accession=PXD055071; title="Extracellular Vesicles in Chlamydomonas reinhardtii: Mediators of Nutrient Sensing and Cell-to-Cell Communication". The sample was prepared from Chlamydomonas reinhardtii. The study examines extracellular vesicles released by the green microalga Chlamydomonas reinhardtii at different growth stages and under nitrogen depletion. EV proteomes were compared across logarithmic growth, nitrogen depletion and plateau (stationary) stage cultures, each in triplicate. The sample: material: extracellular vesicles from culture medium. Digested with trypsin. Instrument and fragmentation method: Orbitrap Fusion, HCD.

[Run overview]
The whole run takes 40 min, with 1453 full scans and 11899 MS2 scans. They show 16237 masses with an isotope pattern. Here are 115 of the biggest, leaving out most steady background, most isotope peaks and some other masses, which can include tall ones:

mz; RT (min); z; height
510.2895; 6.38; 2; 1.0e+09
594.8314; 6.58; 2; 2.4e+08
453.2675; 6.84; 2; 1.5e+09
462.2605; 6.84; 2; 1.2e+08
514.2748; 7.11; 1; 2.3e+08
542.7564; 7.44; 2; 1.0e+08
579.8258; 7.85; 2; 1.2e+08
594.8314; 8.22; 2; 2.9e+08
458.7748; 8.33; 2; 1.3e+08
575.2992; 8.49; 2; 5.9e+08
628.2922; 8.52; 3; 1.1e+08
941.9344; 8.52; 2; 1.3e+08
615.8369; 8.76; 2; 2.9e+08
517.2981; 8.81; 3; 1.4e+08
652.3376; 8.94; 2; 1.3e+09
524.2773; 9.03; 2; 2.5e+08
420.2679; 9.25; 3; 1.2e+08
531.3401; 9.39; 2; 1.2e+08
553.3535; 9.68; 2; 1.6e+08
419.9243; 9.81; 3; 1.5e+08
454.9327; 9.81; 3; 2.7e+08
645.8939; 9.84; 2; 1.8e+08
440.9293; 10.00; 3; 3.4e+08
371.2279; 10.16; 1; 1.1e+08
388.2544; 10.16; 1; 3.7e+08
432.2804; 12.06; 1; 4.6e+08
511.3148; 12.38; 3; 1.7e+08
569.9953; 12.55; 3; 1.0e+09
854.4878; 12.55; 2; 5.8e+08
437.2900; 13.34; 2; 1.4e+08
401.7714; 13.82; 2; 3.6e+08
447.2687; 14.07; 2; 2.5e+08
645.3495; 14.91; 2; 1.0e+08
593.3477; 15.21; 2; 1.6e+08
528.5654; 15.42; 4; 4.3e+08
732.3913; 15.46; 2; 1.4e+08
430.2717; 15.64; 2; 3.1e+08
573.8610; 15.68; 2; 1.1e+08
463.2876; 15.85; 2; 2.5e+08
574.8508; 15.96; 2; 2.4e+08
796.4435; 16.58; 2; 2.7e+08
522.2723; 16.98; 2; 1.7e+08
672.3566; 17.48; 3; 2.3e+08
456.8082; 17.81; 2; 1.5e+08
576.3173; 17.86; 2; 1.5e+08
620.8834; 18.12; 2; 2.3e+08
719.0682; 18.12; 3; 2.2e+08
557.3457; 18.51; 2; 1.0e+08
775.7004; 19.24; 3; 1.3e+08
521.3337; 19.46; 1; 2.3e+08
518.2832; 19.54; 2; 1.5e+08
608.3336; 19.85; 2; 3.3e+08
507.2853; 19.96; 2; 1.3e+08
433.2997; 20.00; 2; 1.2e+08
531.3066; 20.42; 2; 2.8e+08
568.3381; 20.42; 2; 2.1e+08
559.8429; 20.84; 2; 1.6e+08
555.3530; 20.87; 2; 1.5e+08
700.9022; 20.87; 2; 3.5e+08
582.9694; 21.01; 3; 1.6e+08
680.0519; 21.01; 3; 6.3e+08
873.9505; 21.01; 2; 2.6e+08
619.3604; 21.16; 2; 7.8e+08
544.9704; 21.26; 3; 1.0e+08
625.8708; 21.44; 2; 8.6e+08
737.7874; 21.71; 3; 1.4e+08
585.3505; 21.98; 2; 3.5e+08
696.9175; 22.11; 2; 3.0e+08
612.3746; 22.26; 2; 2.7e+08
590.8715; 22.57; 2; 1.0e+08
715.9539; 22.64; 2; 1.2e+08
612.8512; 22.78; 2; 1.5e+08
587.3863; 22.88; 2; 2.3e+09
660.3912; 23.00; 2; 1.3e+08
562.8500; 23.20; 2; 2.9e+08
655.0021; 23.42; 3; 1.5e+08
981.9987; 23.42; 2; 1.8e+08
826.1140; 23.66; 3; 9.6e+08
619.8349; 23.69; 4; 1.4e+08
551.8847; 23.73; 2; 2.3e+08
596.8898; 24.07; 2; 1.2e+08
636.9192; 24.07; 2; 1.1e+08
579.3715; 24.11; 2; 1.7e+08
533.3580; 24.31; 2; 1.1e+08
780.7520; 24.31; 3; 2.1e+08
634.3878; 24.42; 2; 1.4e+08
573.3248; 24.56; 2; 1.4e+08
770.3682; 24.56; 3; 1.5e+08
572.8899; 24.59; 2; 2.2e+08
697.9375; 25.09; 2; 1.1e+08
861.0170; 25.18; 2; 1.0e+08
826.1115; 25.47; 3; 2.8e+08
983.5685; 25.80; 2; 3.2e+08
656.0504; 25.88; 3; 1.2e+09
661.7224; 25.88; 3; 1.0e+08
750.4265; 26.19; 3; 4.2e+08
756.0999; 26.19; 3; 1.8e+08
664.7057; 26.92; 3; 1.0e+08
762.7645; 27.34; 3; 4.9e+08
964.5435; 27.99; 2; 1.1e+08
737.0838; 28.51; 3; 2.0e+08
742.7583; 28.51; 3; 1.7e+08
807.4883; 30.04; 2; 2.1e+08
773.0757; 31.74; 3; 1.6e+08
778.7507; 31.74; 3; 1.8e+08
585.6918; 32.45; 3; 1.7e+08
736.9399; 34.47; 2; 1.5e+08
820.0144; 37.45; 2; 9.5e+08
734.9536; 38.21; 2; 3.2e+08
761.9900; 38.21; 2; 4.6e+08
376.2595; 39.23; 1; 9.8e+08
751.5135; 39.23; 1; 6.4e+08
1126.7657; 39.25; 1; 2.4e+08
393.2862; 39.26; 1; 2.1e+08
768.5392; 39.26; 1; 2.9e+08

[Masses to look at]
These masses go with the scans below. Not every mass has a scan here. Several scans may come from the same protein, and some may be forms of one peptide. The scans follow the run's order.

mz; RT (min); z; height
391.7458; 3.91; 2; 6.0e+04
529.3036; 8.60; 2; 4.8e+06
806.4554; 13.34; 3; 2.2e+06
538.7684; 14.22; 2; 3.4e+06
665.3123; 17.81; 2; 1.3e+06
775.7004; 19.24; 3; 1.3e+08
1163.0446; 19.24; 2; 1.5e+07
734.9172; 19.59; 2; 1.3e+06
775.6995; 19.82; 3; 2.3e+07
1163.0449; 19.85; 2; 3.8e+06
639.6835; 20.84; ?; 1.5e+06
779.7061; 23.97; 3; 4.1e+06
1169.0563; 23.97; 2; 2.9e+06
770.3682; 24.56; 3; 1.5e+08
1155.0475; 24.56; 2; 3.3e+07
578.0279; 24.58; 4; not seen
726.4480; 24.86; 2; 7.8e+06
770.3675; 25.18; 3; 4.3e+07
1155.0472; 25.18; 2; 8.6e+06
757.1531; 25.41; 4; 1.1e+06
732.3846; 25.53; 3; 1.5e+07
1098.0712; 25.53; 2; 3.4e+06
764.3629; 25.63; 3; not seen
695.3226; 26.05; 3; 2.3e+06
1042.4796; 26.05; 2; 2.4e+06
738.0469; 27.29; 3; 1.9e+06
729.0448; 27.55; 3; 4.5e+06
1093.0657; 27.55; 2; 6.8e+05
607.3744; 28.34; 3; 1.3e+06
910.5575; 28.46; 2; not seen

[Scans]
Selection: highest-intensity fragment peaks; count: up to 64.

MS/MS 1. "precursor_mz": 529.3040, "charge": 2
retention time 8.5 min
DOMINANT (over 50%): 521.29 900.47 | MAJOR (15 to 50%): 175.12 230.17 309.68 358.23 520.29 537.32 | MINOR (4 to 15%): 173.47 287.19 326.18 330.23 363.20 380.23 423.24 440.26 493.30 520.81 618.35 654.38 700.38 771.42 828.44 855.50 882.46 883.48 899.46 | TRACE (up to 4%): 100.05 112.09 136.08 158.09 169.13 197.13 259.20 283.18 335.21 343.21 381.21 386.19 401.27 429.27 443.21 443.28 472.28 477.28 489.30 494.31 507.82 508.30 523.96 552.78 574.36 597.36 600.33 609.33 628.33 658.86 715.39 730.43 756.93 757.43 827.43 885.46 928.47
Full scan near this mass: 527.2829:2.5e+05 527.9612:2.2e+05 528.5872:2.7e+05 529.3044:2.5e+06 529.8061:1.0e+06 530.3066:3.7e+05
Potential peptides:
* [+229.1629]-GAYPPPAR: very high
Explained peaks:
- 112.09: imm R-NH3
- 136.08: imm Y
- 158.09: y1-NH3
- 175.12: y1
- 230.17: tag ion
- 259.20: a1
- 287.19: b1
- 326.18: y3-NH3
- 330.23: a2
- 343.21: y3
- 358.23: b2
- 363.20: internal PPPA
- 423.24: y4-NH3
- 440.26: y4
- 493.30: a3
- 521.29: b3
- 537.32: y5
- 600.33: b4-H2O
- 618.35: b4
- 700.38: y6
- 715.39: b5
- 771.42: y7
- 855.50: a7
- 883.48: b7

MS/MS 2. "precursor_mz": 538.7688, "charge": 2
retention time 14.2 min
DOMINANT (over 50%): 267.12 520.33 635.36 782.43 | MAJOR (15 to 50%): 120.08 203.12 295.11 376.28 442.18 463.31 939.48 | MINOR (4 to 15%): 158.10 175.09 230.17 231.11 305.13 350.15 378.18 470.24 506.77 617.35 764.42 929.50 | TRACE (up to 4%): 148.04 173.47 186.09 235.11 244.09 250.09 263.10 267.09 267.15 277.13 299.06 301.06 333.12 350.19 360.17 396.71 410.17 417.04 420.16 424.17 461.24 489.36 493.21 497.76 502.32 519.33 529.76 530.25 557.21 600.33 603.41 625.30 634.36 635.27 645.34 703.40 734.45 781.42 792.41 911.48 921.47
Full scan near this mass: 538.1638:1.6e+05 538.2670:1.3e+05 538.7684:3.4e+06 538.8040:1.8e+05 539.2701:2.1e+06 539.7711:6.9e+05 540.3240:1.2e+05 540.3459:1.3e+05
Potential peptides:
* M[+15.9949]FFDGSK[+229.1629]: very high
Explained peaks:
- 120.08: imm F
- 230.17: tag ion
- 231.11: b2-CH4SO
- 235.11: internal FD-CO
- 263.10: internal FD
- 267.12: a2
- 295.11: b2
- 376.28: y1
- 378.18: b3-CH4SO
- 410.17: internal FFD
- 424.17: b3-H2O
- 442.18: b3
- 463.31: y2
- 493.21: b4-CH4SO
- 502.32: y3-H2O
- 506.77: precursor-CH4SO^2+
- 520.33: y3
- 529.76: precursor-H2O^2+
- 530.25: precursor-NH3^2+
- 557.21: b4
- 617.35: y4-H2O
- 635.36: y4
- 764.42: y5-H2O
- 782.43: y5
- 911.48: y6-H2O
- 929.50: y6

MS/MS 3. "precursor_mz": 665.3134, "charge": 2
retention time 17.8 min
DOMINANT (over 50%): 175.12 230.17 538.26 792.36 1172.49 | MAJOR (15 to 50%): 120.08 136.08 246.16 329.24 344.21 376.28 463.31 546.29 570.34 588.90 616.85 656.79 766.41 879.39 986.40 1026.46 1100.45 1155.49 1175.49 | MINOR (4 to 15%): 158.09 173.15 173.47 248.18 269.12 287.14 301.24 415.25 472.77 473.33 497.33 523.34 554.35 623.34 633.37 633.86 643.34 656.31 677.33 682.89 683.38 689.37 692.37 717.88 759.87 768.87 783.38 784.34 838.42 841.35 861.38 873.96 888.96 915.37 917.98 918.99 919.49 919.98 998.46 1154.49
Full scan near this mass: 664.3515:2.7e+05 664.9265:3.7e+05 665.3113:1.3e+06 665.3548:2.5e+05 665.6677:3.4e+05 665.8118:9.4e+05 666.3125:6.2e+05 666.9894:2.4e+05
Potential peptides:
* [+229.1629]-NAMMDSFER: very high
Explained peaks:
- 120.08: imm F
- 158.09: y1-NH3
- 175.12: y1
- 230.17: tag ion
- 287.14: y2-NH3
- 344.21: b1
- 415.25: b2
- 538.26: y4
- 546.29: b3
- 656.31: precursor-H2O^2+
- 656.79: precursor-NH3^2+
- 677.33: b4
- 784.34: y6
- 792.36: b5
- 861.38: b6-H2O
- 879.39: b6
- 915.37: y7
- 986.40: y8
- 998.46: a7
- 1026.46: b7
- 1155.49: b8

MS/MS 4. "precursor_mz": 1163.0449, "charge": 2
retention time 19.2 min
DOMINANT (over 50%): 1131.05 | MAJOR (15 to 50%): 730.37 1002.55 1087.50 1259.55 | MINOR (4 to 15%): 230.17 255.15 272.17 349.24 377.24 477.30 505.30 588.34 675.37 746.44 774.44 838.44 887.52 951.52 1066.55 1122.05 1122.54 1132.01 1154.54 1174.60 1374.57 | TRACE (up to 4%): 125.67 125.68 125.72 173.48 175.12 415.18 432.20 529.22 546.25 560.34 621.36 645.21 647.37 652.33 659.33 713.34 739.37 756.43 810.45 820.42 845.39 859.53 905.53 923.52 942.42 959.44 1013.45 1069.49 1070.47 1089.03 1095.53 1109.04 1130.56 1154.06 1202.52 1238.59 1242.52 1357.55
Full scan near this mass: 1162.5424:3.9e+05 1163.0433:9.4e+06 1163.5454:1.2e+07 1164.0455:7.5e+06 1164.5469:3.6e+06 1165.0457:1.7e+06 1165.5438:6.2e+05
Potential peptides:
* [+229.1629]-FQM[+15.9949]SVIN[+0.9840]GDQNDAINC[+57.0215]PR: very high
Explained peaks:
- 175.12: y1
- 230.17: tag ion
- 255.15: y2-NH3
- 272.17: y2
- 349.24: a1
- 377.24: b1
- 415.18: y3-NH3
- 432.20: y3
- 477.30: a2
- 505.30: b2
- 529.22: y4-NH3
- 546.25: y4
- 588.34: b3-CH4SO
- 652.33: b3
- 659.33: y5
- 675.37: b4-CH4SO
- 713.34: y6-NH3
- 730.37: y6
- 739.37: b4
- 774.44: b5-CH4SO
- 820.42: b5-H2O
- 838.44: b5
- 845.39: y7
- 887.52: b6-CH4SO
- 923.52: a6
- 942.42: y8-NH3
- 951.52: b6
- 959.44: y8
- 1002.55: b7-CH4SO
- 1066.55: b7
- 1069.49: y9-H2O
- 1070.47: y9-NH3
- 1087.50: y9
- 1131.05: precursor-CH4SO^2+
- 1154.54: precursor-NH3^2+
- 1174.60: b9-CH4SO
- 1202.52: y10
- 1238.59: b9
- 1242.52: y11-NH3
- 1259.55: y11
- 1357.55: y12-NH3
- 1374.57: y12

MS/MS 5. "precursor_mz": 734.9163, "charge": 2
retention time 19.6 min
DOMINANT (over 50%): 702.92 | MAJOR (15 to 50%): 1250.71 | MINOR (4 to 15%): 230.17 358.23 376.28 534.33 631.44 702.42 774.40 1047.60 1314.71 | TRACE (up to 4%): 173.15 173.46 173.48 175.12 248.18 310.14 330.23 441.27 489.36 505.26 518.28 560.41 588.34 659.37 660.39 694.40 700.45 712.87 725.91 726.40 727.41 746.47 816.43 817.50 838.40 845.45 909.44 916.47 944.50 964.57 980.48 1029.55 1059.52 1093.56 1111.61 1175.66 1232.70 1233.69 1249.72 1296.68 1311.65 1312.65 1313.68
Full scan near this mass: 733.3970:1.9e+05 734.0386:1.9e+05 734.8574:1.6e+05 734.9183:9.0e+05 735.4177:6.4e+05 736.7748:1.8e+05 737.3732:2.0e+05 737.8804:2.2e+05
Potential peptides:
* [+229.1629]-QM[+15.9949]FADAALK[+229.1629]: very high
Explained peaks:
- 230.17: tag ion
- 330.23: a1
- 358.23: b1
- 376.28: y1
- 441.27: b2-CH4SO
- 489.36: y2
- 505.26: b2
- 588.34: b3-CH4SO
- 631.44: y4
- 659.37: b4-CH4SO
- 702.92: precursor-CH4SO^2+
- 725.91: precursor-H2O^2+
- 726.40: precursor-NH3^2+
- 746.47: y5
- 774.40: b5-CH4SO
- 817.50: y6
- 838.40: b5
- 909.44: b6
- 916.47: b7-CH4SO
- 964.57: y7
- 980.48: b7
- 1047.60: y8-CH4SO
- 1093.56: b8
- 1111.61: y8

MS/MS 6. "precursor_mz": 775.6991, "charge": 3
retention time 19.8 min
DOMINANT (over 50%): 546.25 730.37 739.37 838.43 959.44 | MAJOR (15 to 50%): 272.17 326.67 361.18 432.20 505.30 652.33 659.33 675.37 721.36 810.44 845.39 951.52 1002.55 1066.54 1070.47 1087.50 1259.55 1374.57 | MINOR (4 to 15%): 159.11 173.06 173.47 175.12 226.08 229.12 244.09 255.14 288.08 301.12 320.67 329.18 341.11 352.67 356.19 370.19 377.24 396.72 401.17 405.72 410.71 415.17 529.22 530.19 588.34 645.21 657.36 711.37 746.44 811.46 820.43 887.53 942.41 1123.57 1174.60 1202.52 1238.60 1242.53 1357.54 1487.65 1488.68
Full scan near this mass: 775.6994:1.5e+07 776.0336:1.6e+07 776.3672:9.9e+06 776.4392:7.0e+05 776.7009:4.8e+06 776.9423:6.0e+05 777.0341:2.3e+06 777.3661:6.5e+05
Same neutral mass as scan 4, at another charge. Shared peaks include scan 4's y5, y6, y7, y8, y9, y10, y11 and y12.
Potential peptides:
* [+229.1629]-FQM[+15.9949]SVIN[+0.9840]GDQNDAINC[+57.0215]PR: very high
Explained peaks:
- 173.06: internal N[+0.9840]G
- 175.12: y1
- 229.12: internal IN[+0.9840]
- 244.09: internal DQ
- 255.14: y2-NH3
- 272.17: y2
- 288.08: internal N[+0.9840]GD
- 301.12: internal GDQ
- 377.24: b1
- 401.17: internal IN[+0.9840]GD
- 415.17: y3-NH3
- 432.20: y3
- 505.30: b2
- 529.22: y4-NH3
- 546.25: y4
- 652.33: b3
- 659.33: y5
- 675.37: b4-CH4SO
- 711.37: a4
- 721.36: b4-H2O
- 730.37: y6
- 739.37: b4
- 810.44: a5
- 820.43: b5-H2O
- 838.43: b5
- 845.39: y7
- 887.53: b6-CH4SO
- 942.41: y8-NH3
- 951.52: b6
- 959.44: y8
- 1002.55: b7-CH4SO
- 1066.54: b7
- 1070.47: y9-NH3
- 1087.50: y9
- 1123.57: b8
- 1174.60: b9-CH4SO
- 1202.52: y10
- 1238.60: b9
- 1242.53: y11-NH3
- 1259.55: y11
- 1357.54: y12-NH3
- 1374.57: y12
- 1487.65: y13

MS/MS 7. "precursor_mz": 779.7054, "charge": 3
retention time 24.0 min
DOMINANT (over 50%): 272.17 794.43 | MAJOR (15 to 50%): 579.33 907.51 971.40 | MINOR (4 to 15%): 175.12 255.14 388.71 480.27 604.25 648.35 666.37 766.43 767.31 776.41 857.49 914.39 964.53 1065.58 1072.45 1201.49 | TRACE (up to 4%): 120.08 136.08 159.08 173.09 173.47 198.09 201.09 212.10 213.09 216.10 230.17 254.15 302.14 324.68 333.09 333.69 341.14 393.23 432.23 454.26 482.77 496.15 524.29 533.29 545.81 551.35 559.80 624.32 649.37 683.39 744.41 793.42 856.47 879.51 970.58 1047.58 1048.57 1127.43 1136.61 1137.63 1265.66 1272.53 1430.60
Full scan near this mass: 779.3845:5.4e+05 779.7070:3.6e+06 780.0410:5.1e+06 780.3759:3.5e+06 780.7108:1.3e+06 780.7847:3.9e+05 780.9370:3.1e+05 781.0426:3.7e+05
Potential peptides:
* [+229.1629]-YSVSQIGTAETGFYC[+57.0215]GDPR: very high
Explained peaks:
- 120.08: imm F
- 136.08: imm Y
- 159.08: internal GT
- 173.09: internal TA
- 175.12: y1
- 198.09: internal SQ-H2O
- 201.09: internal AE
- 213.09: internal DP
- 216.10: internal SQ
- 230.17: tag ion
- 255.14: y2-NH3
- 272.17: y2
- 302.14: internal TAE
- 333.09: internal C[+57.0215]GD
- 393.23: b1
- 480.27: b2
- 496.15: internal YC[+57.0215]GD
- 579.33: b3
- 604.25: y5
- 648.35: b4-H2O
- 666.37: b4
- 766.43: a5
- 767.31: y6
- 776.41: b5-H2O
- 794.43: b5
- 879.51: a6
- 907.51: b6
- 914.39: y7
- 964.53: b7
- 971.40: y8
- 1065.58: b8
- 1072.45: y9
- 1136.61: b9
- 1201.49: y10
- 1265.66: b10
- 1272.53: y11
- 1430.60: y13

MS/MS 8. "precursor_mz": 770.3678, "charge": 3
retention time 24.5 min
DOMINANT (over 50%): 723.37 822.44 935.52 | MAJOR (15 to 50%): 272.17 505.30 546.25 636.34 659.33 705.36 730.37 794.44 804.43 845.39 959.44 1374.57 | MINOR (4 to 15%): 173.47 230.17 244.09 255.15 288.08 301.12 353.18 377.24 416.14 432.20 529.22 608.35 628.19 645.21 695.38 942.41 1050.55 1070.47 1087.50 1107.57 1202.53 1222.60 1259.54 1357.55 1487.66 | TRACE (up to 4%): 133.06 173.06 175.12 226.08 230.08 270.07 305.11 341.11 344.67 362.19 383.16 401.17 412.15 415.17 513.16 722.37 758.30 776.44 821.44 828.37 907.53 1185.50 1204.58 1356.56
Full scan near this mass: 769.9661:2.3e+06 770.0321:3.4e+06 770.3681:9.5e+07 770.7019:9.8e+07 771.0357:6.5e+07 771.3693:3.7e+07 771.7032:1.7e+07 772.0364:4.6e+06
Relative to scan 4, the neutral mass is about 15.99 Da lighter. Shared peaks include that scan's y5, y6, y7, y8, y9, y10, y11 and y12. Moved by the same mass: scan 4's b3 to 636.34, b4 to 723.37, b5 to 822.44, b6 to 935.52, b7 to 1050.55.
Potential peptides:
* [+229.1629]-FQMSVIN[+0.9840]GDQNDAINC[+57.0215]PR: very high
Explained peaks:
- 173.06: internal N[+0.9840]G
- 175.12: y1
- 230.08: internal ND
- 230.17: tag ion
- 244.09: internal DQ
- 255.15: y2-NH3
- 272.17: y2
- 288.08: internal N[+0.9840]GD
- 301.12: internal GDQ
- 377.24: b1
- 401.17: internal IN[+0.9840]GD
- 432.20: y3
- 505.30: b2
- 529.22: y4-NH3
- 546.25: y4
- 608.35: a3
- 636.34: b3
- 659.33: y5
- 695.38: a4
- 705.36: b4-H2O
- 723.37: b4
- 730.37: y6
- 794.44: a5
- 804.43: b5-H2O
- 822.44: b5
- 828.37: y7-NH3
- 845.39: y7
- 907.53: a6
- 935.52: b6
- 942.41: y8-NH3
- 959.44: y8
- 1050.55: b7
- 1070.47: y9-NH3
- 1087.50: y9
- 1107.57: b8
- 1185.50: y10-NH3
- 1202.53: y10
- 1204.58: b9-H2O
- 1222.60: b9
- 1259.54: y11
- 1356.56: y12-H2O
- 1357.55: y12-NH3
- 1374.57: y12
- 1487.66: y13

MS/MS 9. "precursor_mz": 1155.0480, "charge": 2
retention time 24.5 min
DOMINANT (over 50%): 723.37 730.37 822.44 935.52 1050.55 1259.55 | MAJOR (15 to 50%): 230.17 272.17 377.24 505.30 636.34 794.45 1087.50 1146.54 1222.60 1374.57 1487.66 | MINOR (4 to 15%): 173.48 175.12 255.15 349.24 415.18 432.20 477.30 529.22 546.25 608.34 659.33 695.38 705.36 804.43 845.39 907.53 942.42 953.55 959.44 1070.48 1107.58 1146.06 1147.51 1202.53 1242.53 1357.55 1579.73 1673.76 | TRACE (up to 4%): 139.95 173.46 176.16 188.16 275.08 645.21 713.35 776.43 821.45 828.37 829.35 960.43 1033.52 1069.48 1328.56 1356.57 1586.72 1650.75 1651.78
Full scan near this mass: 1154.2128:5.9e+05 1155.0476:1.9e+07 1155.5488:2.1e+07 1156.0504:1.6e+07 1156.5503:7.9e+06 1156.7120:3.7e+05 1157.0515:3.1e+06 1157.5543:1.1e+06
Same neutral mass as scan 8, in a different charge state and at about the same time. Shared peaks include scan 8's y6, y7, y8, y9, y10, y11, y12 and y13.
Potential peptides:
* [+229.1629]-FQMSVIN[+0.9840]GDQNDAINC[+57.0215]PR: very high
Explained peaks:
- 175.12: y1
- 230.17: tag ion
- 255.15: y2-NH3
- 272.17: y2
- 275.08: internal NC[+57.0215]
- 349.24: a1
- 377.24: b1
- 415.18: y3-NH3
- 432.20: y3
- 477.30: a2
- 505.30: b2
- 529.22: y4-NH3
- 546.25: y4
- 608.34: a3
- 636.34: b3
- 659.33: y5
- 695.38: a4
- 705.36: b4-H2O
- 723.37: b4
- 730.37: y6
- 794.45: a5
- 804.43: b5-H2O
- 822.44: b5
- 828.37: y7-NH3
- 845.39: y7
- 907.53: a6
- 935.52: b6
- 942.42: y8-NH3
- 959.44: y8
- 1033.52: b7-NH3
- 1050.55: b7
- 1069.48: y9-H2O
- 1070.48: y9-NH3
- 1087.50: y9
- 1107.58: b8
- 1146.54: precursor-NH3^2+
- 1202.53: y10
- 1222.60: b9
- 1259.55: y11
- 1356.57: y12-H2O
- 1357.55: y12-NH3
- 1374.57: y12
- 1487.66: y13
- 1579.73: b12
- 1586.72: y14
- 1650.75: b13
- 1673.76: y15

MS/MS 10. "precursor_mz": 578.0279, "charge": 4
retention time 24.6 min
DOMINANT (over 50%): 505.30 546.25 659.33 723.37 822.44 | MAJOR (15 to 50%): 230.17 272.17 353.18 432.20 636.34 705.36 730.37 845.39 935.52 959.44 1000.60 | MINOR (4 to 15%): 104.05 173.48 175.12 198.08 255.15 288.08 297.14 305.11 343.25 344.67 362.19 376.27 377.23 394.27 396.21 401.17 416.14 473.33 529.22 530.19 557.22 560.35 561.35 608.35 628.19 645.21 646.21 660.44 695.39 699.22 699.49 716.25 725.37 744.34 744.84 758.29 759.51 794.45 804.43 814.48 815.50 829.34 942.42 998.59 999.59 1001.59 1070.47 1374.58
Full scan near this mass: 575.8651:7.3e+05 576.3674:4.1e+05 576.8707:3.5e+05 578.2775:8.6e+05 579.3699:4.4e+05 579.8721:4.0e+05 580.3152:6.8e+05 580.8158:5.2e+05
Same neutral mass as scan 8, in a different charge state and at about the same time. The peaks in common include that scan's y2, y3, y4, y5, y6, y7, y8 and y12.
Potential peptides:
* [+229.1629]-FQMSVIN[+0.9840]GDQNDAINC[+57.0215]PR: high
Explained peaks:
- 104.05: imm M
- 175.12: y1
- 230.17: tag ion
- 255.15: y2-NH3
- 272.17: y2
- 288.08: internal N[+0.9840]GD
- 377.23: b1
- 401.17: internal IN[+0.9840]GD
- 416.14: internal N[+0.9840]GDQ
- 432.20: y3
- 505.30: b2
- 529.22: y4-NH3
- 546.25: y4
- 608.35: a3
- 636.34: b3
- 659.33: y5
- 705.36: b4-H2O
- 723.37: b4
- 730.37: y6
- 744.34: y13^2+
- 744.84: y13^2+ isotope
- 794.45: a5
- 804.43: b5-H2O
- 822.44: b5
- 845.39: y7
- 935.52: b6
- 942.42: y8-NH3
- 959.44: y8
- 1070.47: y9-NH3
- 1374.58: y12

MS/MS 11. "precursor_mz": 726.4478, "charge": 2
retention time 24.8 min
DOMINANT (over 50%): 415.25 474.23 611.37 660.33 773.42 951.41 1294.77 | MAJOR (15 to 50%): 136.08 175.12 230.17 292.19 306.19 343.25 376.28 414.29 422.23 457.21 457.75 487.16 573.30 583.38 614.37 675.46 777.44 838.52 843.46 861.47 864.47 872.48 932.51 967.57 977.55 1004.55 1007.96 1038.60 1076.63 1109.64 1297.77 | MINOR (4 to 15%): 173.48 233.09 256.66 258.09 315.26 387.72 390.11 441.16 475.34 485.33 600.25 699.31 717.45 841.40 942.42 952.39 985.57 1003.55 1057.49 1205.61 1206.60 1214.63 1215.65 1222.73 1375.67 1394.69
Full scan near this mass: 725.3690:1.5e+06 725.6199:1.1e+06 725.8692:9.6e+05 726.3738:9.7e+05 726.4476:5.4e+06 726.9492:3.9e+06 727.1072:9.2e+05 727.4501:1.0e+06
Potential peptides:
* [+229.1629]-LAAEYSIVK[+229.1629]: very high
Explained peaks:
- 136.08: imm Y
- 230.17: tag ion
- 315.26: a1
- 343.25: b1
- 376.28: y1
- 414.29: b2
- 475.34: y2
- 485.33: b3
- 614.37: b4
- 675.46: y4
- 717.45: precursor-H2O^2+
- 777.44: b5
- 838.52: y5
- 864.47: b6
- 967.57: y6
- 977.55: b7
- 1038.60: y7
- 1076.63: b8
- 1109.64: y8

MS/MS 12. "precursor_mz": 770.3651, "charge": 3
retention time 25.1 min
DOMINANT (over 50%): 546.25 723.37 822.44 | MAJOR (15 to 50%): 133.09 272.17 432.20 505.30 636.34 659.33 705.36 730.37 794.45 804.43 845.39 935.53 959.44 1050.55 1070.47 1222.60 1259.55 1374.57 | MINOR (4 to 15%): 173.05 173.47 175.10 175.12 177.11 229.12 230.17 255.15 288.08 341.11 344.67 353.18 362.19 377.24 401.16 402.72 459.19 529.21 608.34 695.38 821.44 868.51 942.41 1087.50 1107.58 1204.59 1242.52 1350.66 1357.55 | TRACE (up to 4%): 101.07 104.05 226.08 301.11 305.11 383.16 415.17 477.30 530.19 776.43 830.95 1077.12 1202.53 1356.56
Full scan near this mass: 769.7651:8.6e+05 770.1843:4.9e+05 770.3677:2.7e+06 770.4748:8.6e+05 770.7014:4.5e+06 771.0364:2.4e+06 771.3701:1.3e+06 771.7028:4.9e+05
The same neutral mass as scan 9, at another charge. Recurring here: that scan's y5, y6, y7, y8, y9, y10, y11 and y12.
Potential peptides:
* [+229.1629]-FQMSVIN[+0.9840]GDQNDAINC[+57.0215]PR: very high
Explained peaks:
- 101.07: imm Q
- 104.05: imm M
- 173.05: internal N[+0.9840]G
- 175.12: y1
- 229.12: internal IN[+0.9840]
- 230.17: tag ion
- 255.15: y2-NH3
- 272.17: y2
- 288.08: internal N[+0.9840]GD
- 301.11: internal GDQ
- 377.24: b1
- 415.17: y3-NH3
- 432.20: y3
- 477.30: a2
- 505.30: b2
- 546.25: y4
- 608.34: a3
- 636.34: b3
- 659.33: y5
- 695.38: a4
- 705.36: b4-H2O
- 723.37: b4
- 730.37: y6
- 794.45: a5
- 804.43: b5-H2O
- 822.44: b5
- 845.39: y7
- 935.53: b6
- 942.41: y8-NH3
- 959.44: y8
- 1050.55: b7
- 1070.47: y9-NH3
- 1087.50: y9
- 1107.58: b8
- 1202.53: y10
- 1204.59: b9-H2O
- 1222.60: b9
- 1242.52: y11-NH3
- 1259.55: y11
- 1350.66: b10
- 1356.56: y12-H2O
- 1357.55: y12-NH3
- 1374.57: y12

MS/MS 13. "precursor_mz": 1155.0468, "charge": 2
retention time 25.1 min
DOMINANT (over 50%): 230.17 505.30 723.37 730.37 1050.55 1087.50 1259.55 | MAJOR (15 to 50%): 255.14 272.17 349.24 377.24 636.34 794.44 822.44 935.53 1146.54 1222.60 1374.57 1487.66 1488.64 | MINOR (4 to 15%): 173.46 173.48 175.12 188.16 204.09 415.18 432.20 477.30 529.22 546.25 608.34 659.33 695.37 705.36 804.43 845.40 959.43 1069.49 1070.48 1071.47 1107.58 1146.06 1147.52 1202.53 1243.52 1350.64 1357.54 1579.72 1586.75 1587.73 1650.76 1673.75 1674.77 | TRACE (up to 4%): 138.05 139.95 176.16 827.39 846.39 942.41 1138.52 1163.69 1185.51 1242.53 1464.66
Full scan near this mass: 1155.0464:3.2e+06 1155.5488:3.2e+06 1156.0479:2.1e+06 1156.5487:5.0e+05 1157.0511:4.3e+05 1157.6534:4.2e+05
Same precursor as scan 9. Recurring here: that scan's y7, y8, y9, y10, y11, y12, y13 and y15.
Potential peptides:
* [+229.1629]-FQMSVIN[+0.9840]GDQNDAINC[+57.0215]PR: very high
Explained peaks:
- 175.12: y1
- 230.17: tag ion
- 255.14: y2-NH3
- 272.17: y2
- 349.24: a1
- 377.24: b1
- 415.18: y3-NH3
- 432.20: y3
- 477.30: a2
- 505.30: b2
- 529.22: y4-NH3
- 546.25: y4
- 608.34: a3
- 636.34: b3
- 659.33: y5
- 705.36: b4-H2O
- 723.37: b4
- 730.37: y6
- 794.44: a5
- 804.43: b5-H2O
- 822.44: b5
- 827.39: y7-H2O
- 845.40: y7
- 935.53: b6
- 942.41: y8-NH3
- 959.43: y8
- 1050.55: b7
- 1069.49: y9-H2O
- 1070.48: y9-NH3
- 1087.50: y9
- 1107.58: b8
- 1146.54: precursor-NH3^2+
- 1185.51: y10-NH3
- 1202.53: y10
- 1222.60: b9
- 1242.53: y11-NH3
- 1243.52: y11-NH3 isotope
- 1259.55: y11
- 1357.54: y12-NH3
- 1374.57: y12
- 1487.66: y13
- 1579.72: b12
- 1650.76: b13
- 1673.75: y15
- 1674.77: y15 isotope

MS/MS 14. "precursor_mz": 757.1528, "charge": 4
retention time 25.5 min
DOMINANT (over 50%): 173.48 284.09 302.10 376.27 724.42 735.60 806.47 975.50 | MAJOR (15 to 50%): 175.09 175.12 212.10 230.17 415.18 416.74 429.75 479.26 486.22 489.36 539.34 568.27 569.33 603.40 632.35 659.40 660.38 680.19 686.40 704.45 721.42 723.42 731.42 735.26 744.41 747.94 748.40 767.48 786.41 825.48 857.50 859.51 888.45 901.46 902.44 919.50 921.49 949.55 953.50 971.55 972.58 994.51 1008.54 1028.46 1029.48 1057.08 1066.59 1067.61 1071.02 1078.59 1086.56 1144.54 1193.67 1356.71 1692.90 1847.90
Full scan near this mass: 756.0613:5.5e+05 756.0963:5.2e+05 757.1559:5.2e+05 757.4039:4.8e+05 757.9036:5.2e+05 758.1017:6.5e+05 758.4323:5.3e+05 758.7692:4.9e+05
Potential peptides: none found

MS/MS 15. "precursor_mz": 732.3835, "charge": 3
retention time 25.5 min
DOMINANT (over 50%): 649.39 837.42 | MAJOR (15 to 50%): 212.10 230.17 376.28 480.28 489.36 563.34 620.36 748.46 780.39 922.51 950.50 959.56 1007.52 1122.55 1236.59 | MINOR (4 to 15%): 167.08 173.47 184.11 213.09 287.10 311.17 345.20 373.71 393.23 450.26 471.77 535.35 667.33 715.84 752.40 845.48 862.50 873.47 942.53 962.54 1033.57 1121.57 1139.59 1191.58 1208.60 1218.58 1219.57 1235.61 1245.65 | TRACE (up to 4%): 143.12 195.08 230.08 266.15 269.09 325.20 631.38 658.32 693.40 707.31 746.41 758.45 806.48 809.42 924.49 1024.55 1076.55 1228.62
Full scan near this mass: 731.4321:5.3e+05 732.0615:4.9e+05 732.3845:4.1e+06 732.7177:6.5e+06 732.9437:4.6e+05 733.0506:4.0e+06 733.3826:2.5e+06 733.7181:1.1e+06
Potential peptides:
* [+229.1629]-YGLGC[+57.0215]GIGNN[+0.9840]PNVC[+57.0215]LK[+229.1629]: moderate
* [+229.1629]-YGLGC[+57.0215]GIGN[+0.9840]NPNVC[+57.0215]LK[+229.1629]: very low
The site of the modification is ambiguous.
Explained peaks (best match):
- 184.11: internal PN-CO
- 212.10: internal PN
- 213.09: internal N[+0.9840]P
- 230.08: internal NN[+0.9840]
- 230.17: tag ion
- 287.10: internal GNN[+0.9840]
- 311.17: internal PNV
- 325.20: y3^2+
- 376.28: y1
- 393.23: b1
- 450.26: b2
- 471.77: y6-NH3^2+
- 480.28: y6^2+
- 489.36: y2
- 535.35: a3
- 563.34: b3
- 620.36: b4
- 631.38: y3-H2O
- 649.39: y3
- 748.46: y4
- 752.40: a5
- 780.39: b5
- 809.42: a6
- 837.42: b6
- 845.48: y5-NH3
- 862.50: y5
- 922.51: a7
- 942.53: y6-NH3
- 950.50: b7
- 959.56: y6
- 1007.52: b8
- 1121.57: b9
- 1208.60: a10
- 1218.58: b10-H2O
- 1219.57: b10-NH3
- 1228.62: y9-NH3
- 1236.59: b10
- 1245.65: y9

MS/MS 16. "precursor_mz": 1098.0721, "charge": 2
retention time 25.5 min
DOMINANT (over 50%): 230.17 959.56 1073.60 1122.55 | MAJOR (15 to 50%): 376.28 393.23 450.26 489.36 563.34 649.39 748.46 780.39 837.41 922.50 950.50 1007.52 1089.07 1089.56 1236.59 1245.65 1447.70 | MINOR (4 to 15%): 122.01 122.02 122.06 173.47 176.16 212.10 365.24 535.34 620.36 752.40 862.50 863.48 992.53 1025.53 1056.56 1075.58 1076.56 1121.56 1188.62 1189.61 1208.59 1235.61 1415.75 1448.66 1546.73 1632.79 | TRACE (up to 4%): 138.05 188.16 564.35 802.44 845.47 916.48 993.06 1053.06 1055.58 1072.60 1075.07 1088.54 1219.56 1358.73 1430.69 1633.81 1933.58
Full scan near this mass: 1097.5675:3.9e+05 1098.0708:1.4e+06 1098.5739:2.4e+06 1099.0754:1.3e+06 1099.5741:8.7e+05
Potential peptides:
* [+229.1629]-YGLGC[+57.0215]GIGN[+0.9840]NPNVC[+57.0215]LK[+229.1629]: very high
Explained peaks:
- 212.10: internal NP
- 230.17: tag ion
- 365.24: a1
- 376.28: y1
- 393.23: b1
- 450.26: b2
- 489.36: y2
- 535.34: a3
- 563.34: b3
- 620.36: b4
- 649.39: y3
- 748.46: y4
- 752.40: a5
- 780.39: b5
- 837.41: b6
- 862.50: y5
- 922.50: a7
- 950.50: b7
- 959.56: y6
- 1007.52: b8
- 1073.60: y7
- 1089.07: precursor-H2O^2+
- 1089.56: precursor-NH3^2+
- 1122.55: b9
- 1188.62: y8
- 1208.59: a10
- 1219.56: b10-NH3
- 1236.59: b10
- 1245.65: y9
- 1358.73: y10
- 1415.75: y11
- 1447.70: b12
- 1632.79: y13

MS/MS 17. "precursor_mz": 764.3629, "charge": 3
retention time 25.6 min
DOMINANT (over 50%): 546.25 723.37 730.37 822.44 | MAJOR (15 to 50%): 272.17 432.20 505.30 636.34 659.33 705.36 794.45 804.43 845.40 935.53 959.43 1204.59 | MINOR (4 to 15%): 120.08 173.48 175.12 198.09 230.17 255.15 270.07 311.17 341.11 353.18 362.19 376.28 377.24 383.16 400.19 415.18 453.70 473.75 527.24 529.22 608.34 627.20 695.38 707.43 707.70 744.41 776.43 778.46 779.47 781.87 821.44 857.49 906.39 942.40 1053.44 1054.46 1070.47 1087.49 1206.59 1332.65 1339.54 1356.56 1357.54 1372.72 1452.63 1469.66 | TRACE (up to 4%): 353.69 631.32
Compared with scan 12, this peptide measures about 18.01 Da lighter. Shared peaks include scan 12's y2, y3, y4, y5, y6, y7, y8 and y9. Moved by the same mass: scan 12's b9 to 1204.59, b10 to 1332.65, y12 to 1356.56.
Potential peptides:
* [+229.1629]-FQMSVIN[-17.0265]GDQNDAINC[+57.0215]PR: moderate
Explained peaks:
- 120.08: imm F
- 175.12: y1
- 230.17: tag ion
- 255.15: y2-NH3
- 270.07: internal N[-17.0265]GD
- 272.17: y2
- 377.24: b1
- 383.16: internal IN[-17.0265]GD
- 415.18: y3-NH3
- 432.20: y3
- 505.30: b2
- 529.22: y4-NH3
- 546.25: y4
- 608.34: a3
- 636.34: b3
- 659.33: y5
- 695.38: a4
- 705.36: b4-H2O
- 723.37: b4
- 730.37: y6
- 794.45: a5
- 804.43: b5-H2O
- 822.44: b5
- 845.40: y7
- 935.53: b6
- 942.40: y8-NH3
- 959.43: y8
- 1070.47: y9-NH3
- 1087.49: y9
- 1204.59: b9
- 1332.65: b10
- 1339.54: y12-NH3
- 1356.56: y12
- 1452.63: y13-NH3
- 1469.66: y13

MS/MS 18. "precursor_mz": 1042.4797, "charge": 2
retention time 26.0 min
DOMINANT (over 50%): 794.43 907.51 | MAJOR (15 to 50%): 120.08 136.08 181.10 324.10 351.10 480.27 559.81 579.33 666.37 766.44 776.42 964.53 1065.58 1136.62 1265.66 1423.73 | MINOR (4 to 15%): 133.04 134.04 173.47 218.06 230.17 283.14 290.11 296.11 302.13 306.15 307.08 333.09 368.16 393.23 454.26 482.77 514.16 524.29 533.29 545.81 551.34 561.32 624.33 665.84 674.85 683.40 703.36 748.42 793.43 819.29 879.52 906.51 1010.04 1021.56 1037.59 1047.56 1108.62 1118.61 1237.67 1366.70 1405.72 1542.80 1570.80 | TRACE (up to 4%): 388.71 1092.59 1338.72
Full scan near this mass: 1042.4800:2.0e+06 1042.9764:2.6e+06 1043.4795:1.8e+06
Against scan 7, this peptide measures about 253.15 Da lighter. Shared peaks include scan 7's b3, b4, b5, b6, b7, b8, b9 and b10. Moved by the same mass: scan 7's y5 to 351.10 (y3 here), y6 to 514.16 (y4 here), y9 to 819.29 (y7 here).
Potential peptides:
* [+229.1629]-YSVSQIGTAETGFYC[+57.0215]GD: very high
Explained peaks:
- 120.08: imm F
- 133.04: imm C(cam)
- 134.04: y1
- 136.08: imm Y
- 218.06: internal C[+57.0215]G
- 230.17: tag ion
- 296.11: internal YC[+57.0215]-CO
- 302.13: internal TAE
- 306.15: internal TGF
- 324.10: internal YC[+57.0215]
- 333.09: y3-H2O
- 351.10: y3
- 368.16: internal GFY
- 393.23: b1
- 480.27: b2
- 514.16: y4
- 551.34: a3
- 561.32: b3-H2O
- 579.33: b3
- 666.37: b4
- 766.44: a5
- 776.42: b5-H2O
- 794.43: b5
- 819.29: y7
- 879.52: a6
- 907.51: b6
- 964.53: b7
- 1037.59: a8
- 1047.56: b8-H2O
- 1065.58: b8
- 1108.62: a9
- 1118.61: b9-H2O
- 1136.62: b9
- 1237.67: a10
- 1265.66: b10
- 1338.72: a11
- 1366.70: b11
- 1405.72: b12-H2O
- 1423.73: b12
- 1542.80: a13
- 1570.80: b13

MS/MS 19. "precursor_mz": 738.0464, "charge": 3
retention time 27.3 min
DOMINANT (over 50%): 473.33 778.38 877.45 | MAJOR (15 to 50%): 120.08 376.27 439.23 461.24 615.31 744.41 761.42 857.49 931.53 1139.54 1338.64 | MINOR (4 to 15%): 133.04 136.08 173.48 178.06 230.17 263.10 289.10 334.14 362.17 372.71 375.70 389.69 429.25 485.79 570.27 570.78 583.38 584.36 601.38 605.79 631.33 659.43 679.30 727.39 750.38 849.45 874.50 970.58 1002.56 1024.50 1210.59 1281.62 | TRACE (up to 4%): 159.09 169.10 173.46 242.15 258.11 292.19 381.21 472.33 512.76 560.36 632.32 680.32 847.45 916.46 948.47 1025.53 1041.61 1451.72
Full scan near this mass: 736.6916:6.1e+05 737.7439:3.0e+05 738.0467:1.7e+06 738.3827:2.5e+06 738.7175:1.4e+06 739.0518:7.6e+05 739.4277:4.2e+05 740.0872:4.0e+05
Potential peptides:
* [+229.1629]-C[+57.0215]APGYVFDAAGIC[+57.0215]QPK[+229.1629]: very high
Explained peaks:
- 120.08: imm F
- 133.04: imm C(cam)
- 136.08: imm Y
- 169.10: internal AP
- 230.17: tag ion
- 242.15: internal AGI
- 258.11: internal DAA
- 263.10: internal FD
- 289.10: internal C[+57.0215]Q
- 334.14: internal FDA
- 362.17: internal VFD
- 376.27: y1
- 381.21: y4^2+
- 461.24: b2
- 473.33: y2
- 584.36: y3-NH3
- 601.38: y3
- 615.31: b4
- 750.38: a5
- 761.42: y4
- 778.38: b5
- 849.45: a6
- 874.50: y5
- 877.45: b6
- 931.53: y6
- 1002.56: y7
- 1024.50: b7
- 1139.54: b8
- 1210.59: b9
- 1281.62: b10
- 1338.64: b11
- 1451.72: b12

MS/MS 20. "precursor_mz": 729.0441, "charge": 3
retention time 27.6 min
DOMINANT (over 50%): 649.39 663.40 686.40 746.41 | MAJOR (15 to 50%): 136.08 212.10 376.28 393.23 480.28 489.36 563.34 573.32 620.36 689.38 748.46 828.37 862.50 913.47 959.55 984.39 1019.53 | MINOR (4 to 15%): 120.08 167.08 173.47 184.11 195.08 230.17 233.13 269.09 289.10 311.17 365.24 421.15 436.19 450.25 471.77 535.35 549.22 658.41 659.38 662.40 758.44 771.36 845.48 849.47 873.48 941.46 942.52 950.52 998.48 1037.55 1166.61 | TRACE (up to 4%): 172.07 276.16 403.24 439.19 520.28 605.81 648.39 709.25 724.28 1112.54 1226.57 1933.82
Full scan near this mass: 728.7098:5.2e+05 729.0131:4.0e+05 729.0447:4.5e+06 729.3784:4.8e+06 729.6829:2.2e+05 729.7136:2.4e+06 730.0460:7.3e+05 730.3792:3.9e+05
Against scan 16, the neutral mass is about 10.02 Da lighter. Shared peaks include that scan's b3, b4, y1, y2, y3, y4, y5 and y6. Moved by the same mass: scan 16's b10 to 1226.57.
Potential peptides:
* [+229.1629]-YGLGC[+47.9847]GIGNNPNVC[+57.0215]LK[+229.1629]: high
Explained peaks:
- 136.08: imm Y
- 172.07: internal GN
- 184.11: internal NP-CO
- 212.10: internal NP
- 230.17: tag ion
- 311.17: internal PNV
- 365.24: a1
- 376.28: y1
- 393.23: b1
- 450.25: b2
- 471.77: y6-NH3^2+
- 480.28: y6^2+
- 489.36: y2
- 535.35: a3
- 563.34: b3
- 620.36: b4
- 649.39: y3
- 748.46: y4
- 771.36: b5
- 828.37: b6
- 845.48: y5-NH3
- 862.50: y5
- 913.47: a7
- 941.46: b7
- 942.52: y6-NH3
- 959.55: y6
- 998.48: b8
- 1226.57: b10

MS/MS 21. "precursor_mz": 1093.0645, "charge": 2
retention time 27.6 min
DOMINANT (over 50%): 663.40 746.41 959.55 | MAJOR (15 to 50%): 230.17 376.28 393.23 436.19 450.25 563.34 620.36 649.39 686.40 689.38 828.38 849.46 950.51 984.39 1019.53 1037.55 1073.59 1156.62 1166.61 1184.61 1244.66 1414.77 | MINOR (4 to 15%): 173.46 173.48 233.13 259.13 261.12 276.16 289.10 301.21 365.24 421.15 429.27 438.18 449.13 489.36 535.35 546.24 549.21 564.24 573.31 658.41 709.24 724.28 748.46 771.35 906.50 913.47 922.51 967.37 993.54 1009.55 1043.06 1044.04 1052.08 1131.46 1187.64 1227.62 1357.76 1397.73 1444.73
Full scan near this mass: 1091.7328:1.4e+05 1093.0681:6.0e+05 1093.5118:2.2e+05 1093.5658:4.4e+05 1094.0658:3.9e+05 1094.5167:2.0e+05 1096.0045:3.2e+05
Same neutral mass as scan 20, at another charge and at about the same time. The peaks in common include scan 20's b4, b5, b6, y1, y2, y3, y4 and y6.
Potential peptides:
* [+229.1629]-YGLGC[+47.9847]GIGNNPNVC[+57.0215]LK[+229.1629]: high
Explained peaks:
- 230.17: tag ion
- 365.24: a1
- 376.28: y1
- 393.23: b1
- 450.25: b2
- 489.36: y2
- 535.35: a3
- 563.34: b3
- 620.36: b4
- 649.39: y3
- 748.46: y4
- 771.35: b5
- 828.38: b6
- 959.55: y6
- 1073.59: y7
- 1187.64: y8
- 1244.66: y9
- 1357.76: y10
- 1397.73: y11-NH3
- 1414.77: y11

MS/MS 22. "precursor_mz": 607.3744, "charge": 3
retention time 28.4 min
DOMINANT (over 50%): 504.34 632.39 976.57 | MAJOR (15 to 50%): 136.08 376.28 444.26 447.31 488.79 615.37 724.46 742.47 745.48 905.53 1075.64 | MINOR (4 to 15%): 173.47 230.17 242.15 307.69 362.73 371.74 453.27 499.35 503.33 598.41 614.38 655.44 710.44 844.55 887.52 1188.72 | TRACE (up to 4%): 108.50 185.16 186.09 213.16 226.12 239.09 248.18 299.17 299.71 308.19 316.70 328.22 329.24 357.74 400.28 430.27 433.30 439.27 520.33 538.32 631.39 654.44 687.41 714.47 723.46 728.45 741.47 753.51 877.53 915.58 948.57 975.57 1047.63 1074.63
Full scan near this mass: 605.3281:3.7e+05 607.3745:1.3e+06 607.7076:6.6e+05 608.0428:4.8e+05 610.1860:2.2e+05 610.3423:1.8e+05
Potential peptides:
* [+229.1629]-VAVVGSYAVLQGAK[+229.1629]: very high
Explained peaks:
- 136.08: imm Y
- 185.16: internal VL-CO
- 186.09: internal QG
- 213.16: internal VL
- 230.17: tag ion
- 242.15: internal LQ
- 299.17: internal LQG
- 316.70: y4^2+
- 329.24: b1
- 376.28: y1
- 400.28: b2
- 447.31: y2
- 499.35: b3
- 504.34: y3
- 598.41: b4
- 614.38: y4-H2O
- 615.37: y4-NH3
- 632.39: y4
- 655.44: b5
- 714.47: a6
- 724.46: b6-H2O
- 728.45: y5-NH3
- 742.47: b6
- 745.48: y5
- 844.55: y6
- 877.53: a7
- 887.52: b7-H2O
- 905.53: b7
- 915.58: y7
- 948.57: a8
- 976.57: b8
- 1075.64: b9
- 1188.72: b10

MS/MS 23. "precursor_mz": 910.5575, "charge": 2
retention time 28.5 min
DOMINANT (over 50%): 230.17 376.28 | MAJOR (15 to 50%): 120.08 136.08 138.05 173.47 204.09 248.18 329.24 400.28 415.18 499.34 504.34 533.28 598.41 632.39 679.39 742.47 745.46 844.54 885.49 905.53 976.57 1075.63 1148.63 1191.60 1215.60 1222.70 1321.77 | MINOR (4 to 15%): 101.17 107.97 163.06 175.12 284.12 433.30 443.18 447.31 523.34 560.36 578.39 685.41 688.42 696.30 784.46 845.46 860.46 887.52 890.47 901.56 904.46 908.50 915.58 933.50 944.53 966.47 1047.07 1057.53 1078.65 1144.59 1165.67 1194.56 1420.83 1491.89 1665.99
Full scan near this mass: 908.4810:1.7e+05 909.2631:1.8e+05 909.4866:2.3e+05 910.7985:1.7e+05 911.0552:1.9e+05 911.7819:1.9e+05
Same neutral mass as scan 22, in a different charge state and at about the same time. The peaks in common include that scan's b8, b9, y1, y2, y3, y4, y6 and y7.
Potential peptides:
* [+229.1629]-VAVVGSYAVLQGAK[+229.1629]: very high
Explained peaks:
- 136.08: imm Y
- 230.17: tag ion
- 329.24: b1
- 376.28: y1
- 400.28: b2
- 447.31: y2
- 499.34: b3
- 504.34: y3
- 598.41: b4
- 632.39: y4
- 742.47: b6
- 844.54: y6
- 887.52: b7-H2O
- 901.56: precursor-H2O^2+
- 905.53: b7
- 915.58: y7
- 976.57: b8
- 1075.63: b9
- 1078.65: y8
- 1165.67: y9
- 1222.70: y10
- 1321.77: y11
- 1420.83: y12
- 1491.89: y13

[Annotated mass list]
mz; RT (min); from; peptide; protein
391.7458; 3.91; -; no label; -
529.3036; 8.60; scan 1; [+229.1629]-GAYPPPAR; gp2
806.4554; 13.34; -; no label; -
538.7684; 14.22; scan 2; M[+15.9949]FFDGSK[+229.1629]; gp2
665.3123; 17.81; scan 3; [+229.1629]-NAMMDSFER; gp2
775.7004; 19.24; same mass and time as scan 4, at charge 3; [+229.1629]-FQM[+15.9949]SVIN[+0.9840]GDQNDAINC[+57.0215]PR; gp2
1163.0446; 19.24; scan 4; [+229.1629]-FQM[+15.9949]SVIN[+0.9840]GDQNDAINC[+57.0215]PR; gp2
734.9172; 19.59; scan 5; [+229.1629]-QM[+15.9949]FADAALK[+229.1629]; PKD/REJ-like domain-containing protein (A0A2K3CYA4)
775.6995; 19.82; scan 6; [+229.1629]-FQM[+15.9949]SVIN[+0.9840]GDQNDAINC[+57.0215]PR; gp2
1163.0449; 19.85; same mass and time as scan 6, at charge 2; [+229.1629]-FQM[+15.9949]SVIN[+0.9840]GDQNDAINC[+57.0215]PR; gp2
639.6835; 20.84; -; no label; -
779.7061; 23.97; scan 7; [+229.1629]-YSVSQIGTAETGFYC[+57.0215]GDPR; gp2
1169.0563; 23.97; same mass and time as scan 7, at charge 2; [+229.1629]-YSVSQIGTAETGFYC[+57.0215]GDPR; gp2
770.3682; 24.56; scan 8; [+229.1629]-FQMSVIN[+0.9840]GDQNDAINC[+57.0215]PR; gp2
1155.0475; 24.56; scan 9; [+229.1629]-FQMSVIN[+0.9840]GDQNDAINC[+57.0215]PR; gp2
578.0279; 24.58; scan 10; [+229.1629]-FQMSVIN[+0.9840]GDQNDAINC[+57.0215]PR; gp2
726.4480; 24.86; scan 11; [+229.1629]-LAAEYSIVK[+229.1629]; gp2
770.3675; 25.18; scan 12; [+229.1629]-FQMSVIN[+0.9840]GDQNDAINC[+57.0215]PR; gp2
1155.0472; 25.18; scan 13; [+229.1629]-FQMSVIN[+0.9840]GDQNDAINC[+57.0215]PR; gp2
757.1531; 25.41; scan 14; no label; -
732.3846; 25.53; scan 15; [+229.1629]-YGLGC[+57.0215]GIGNN[+0.9840]PNVC[+57.0215]LK[+229.1629] (site uncertain); gp2
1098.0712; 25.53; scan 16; [+229.1629]-YGLGC[+57.0215]GIGN[+0.9840]NPNVC[+57.0215]LK[+229.1629]; gp2
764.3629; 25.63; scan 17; [+229.1629]-FQMSVIN[-17.0265]GDQNDAINC[+57.0215]PR (uncertain); gp2, if the peptide is right
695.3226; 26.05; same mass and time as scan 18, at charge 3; [+229.1629]-YSVSQIGTAETGFYC[+57.0215]GD; gp2
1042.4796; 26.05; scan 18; [+229.1629]-YSVSQIGTAETGFYC[+57.0215]GD; gp2
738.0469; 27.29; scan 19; [+229.1629]-C[+57.0215]APGYVFDAAGIC[+57.0215]QPK[+229.1629]; gp2
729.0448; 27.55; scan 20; [+229.1629]-YGLGC[+47.9847]GIGNNPNVC[+57.0215]LK[+229.1629]; gp2
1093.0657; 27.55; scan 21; [+229.1629]-YGLGC[+47.9847]GIGNNPNVC[+57.0215]LK[+229.1629]; gp2
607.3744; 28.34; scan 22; [+229.1629]-VAVVGSYAVLQGAK[+229.1629]; PKD/REJ-like domain-containing protein (A0A2K3CYA4)
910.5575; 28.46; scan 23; [+229.1629]-VAVVGSYAVLQGAK[+229.1629]; PKD/REJ-like domain-containing protein (A0A2K3CYA4)

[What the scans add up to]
- Scans 1, 2, 3, 4, 6, 7, 8, 9, 10, 11, 12, 13, 15, 16, 18, 19, 20 and 21: 9 peptides of Cell wall glycoprotein GP2 (gp2, A1KR25). These scans cover residues 1-8, 184-199, 222-249, 372-387, 412-418, 823-840 and 846-854 of its 1226 residues. Scan 17 may belong here too.
- Scans 5, 22 and 23: 2 peptides of PKD/REJ-like domain-containing protein (CHLRE_14g625600v5, A0A2K3CYA4). These scans cover residues 1448-1456 and 1729-1742 of its 1876 residues.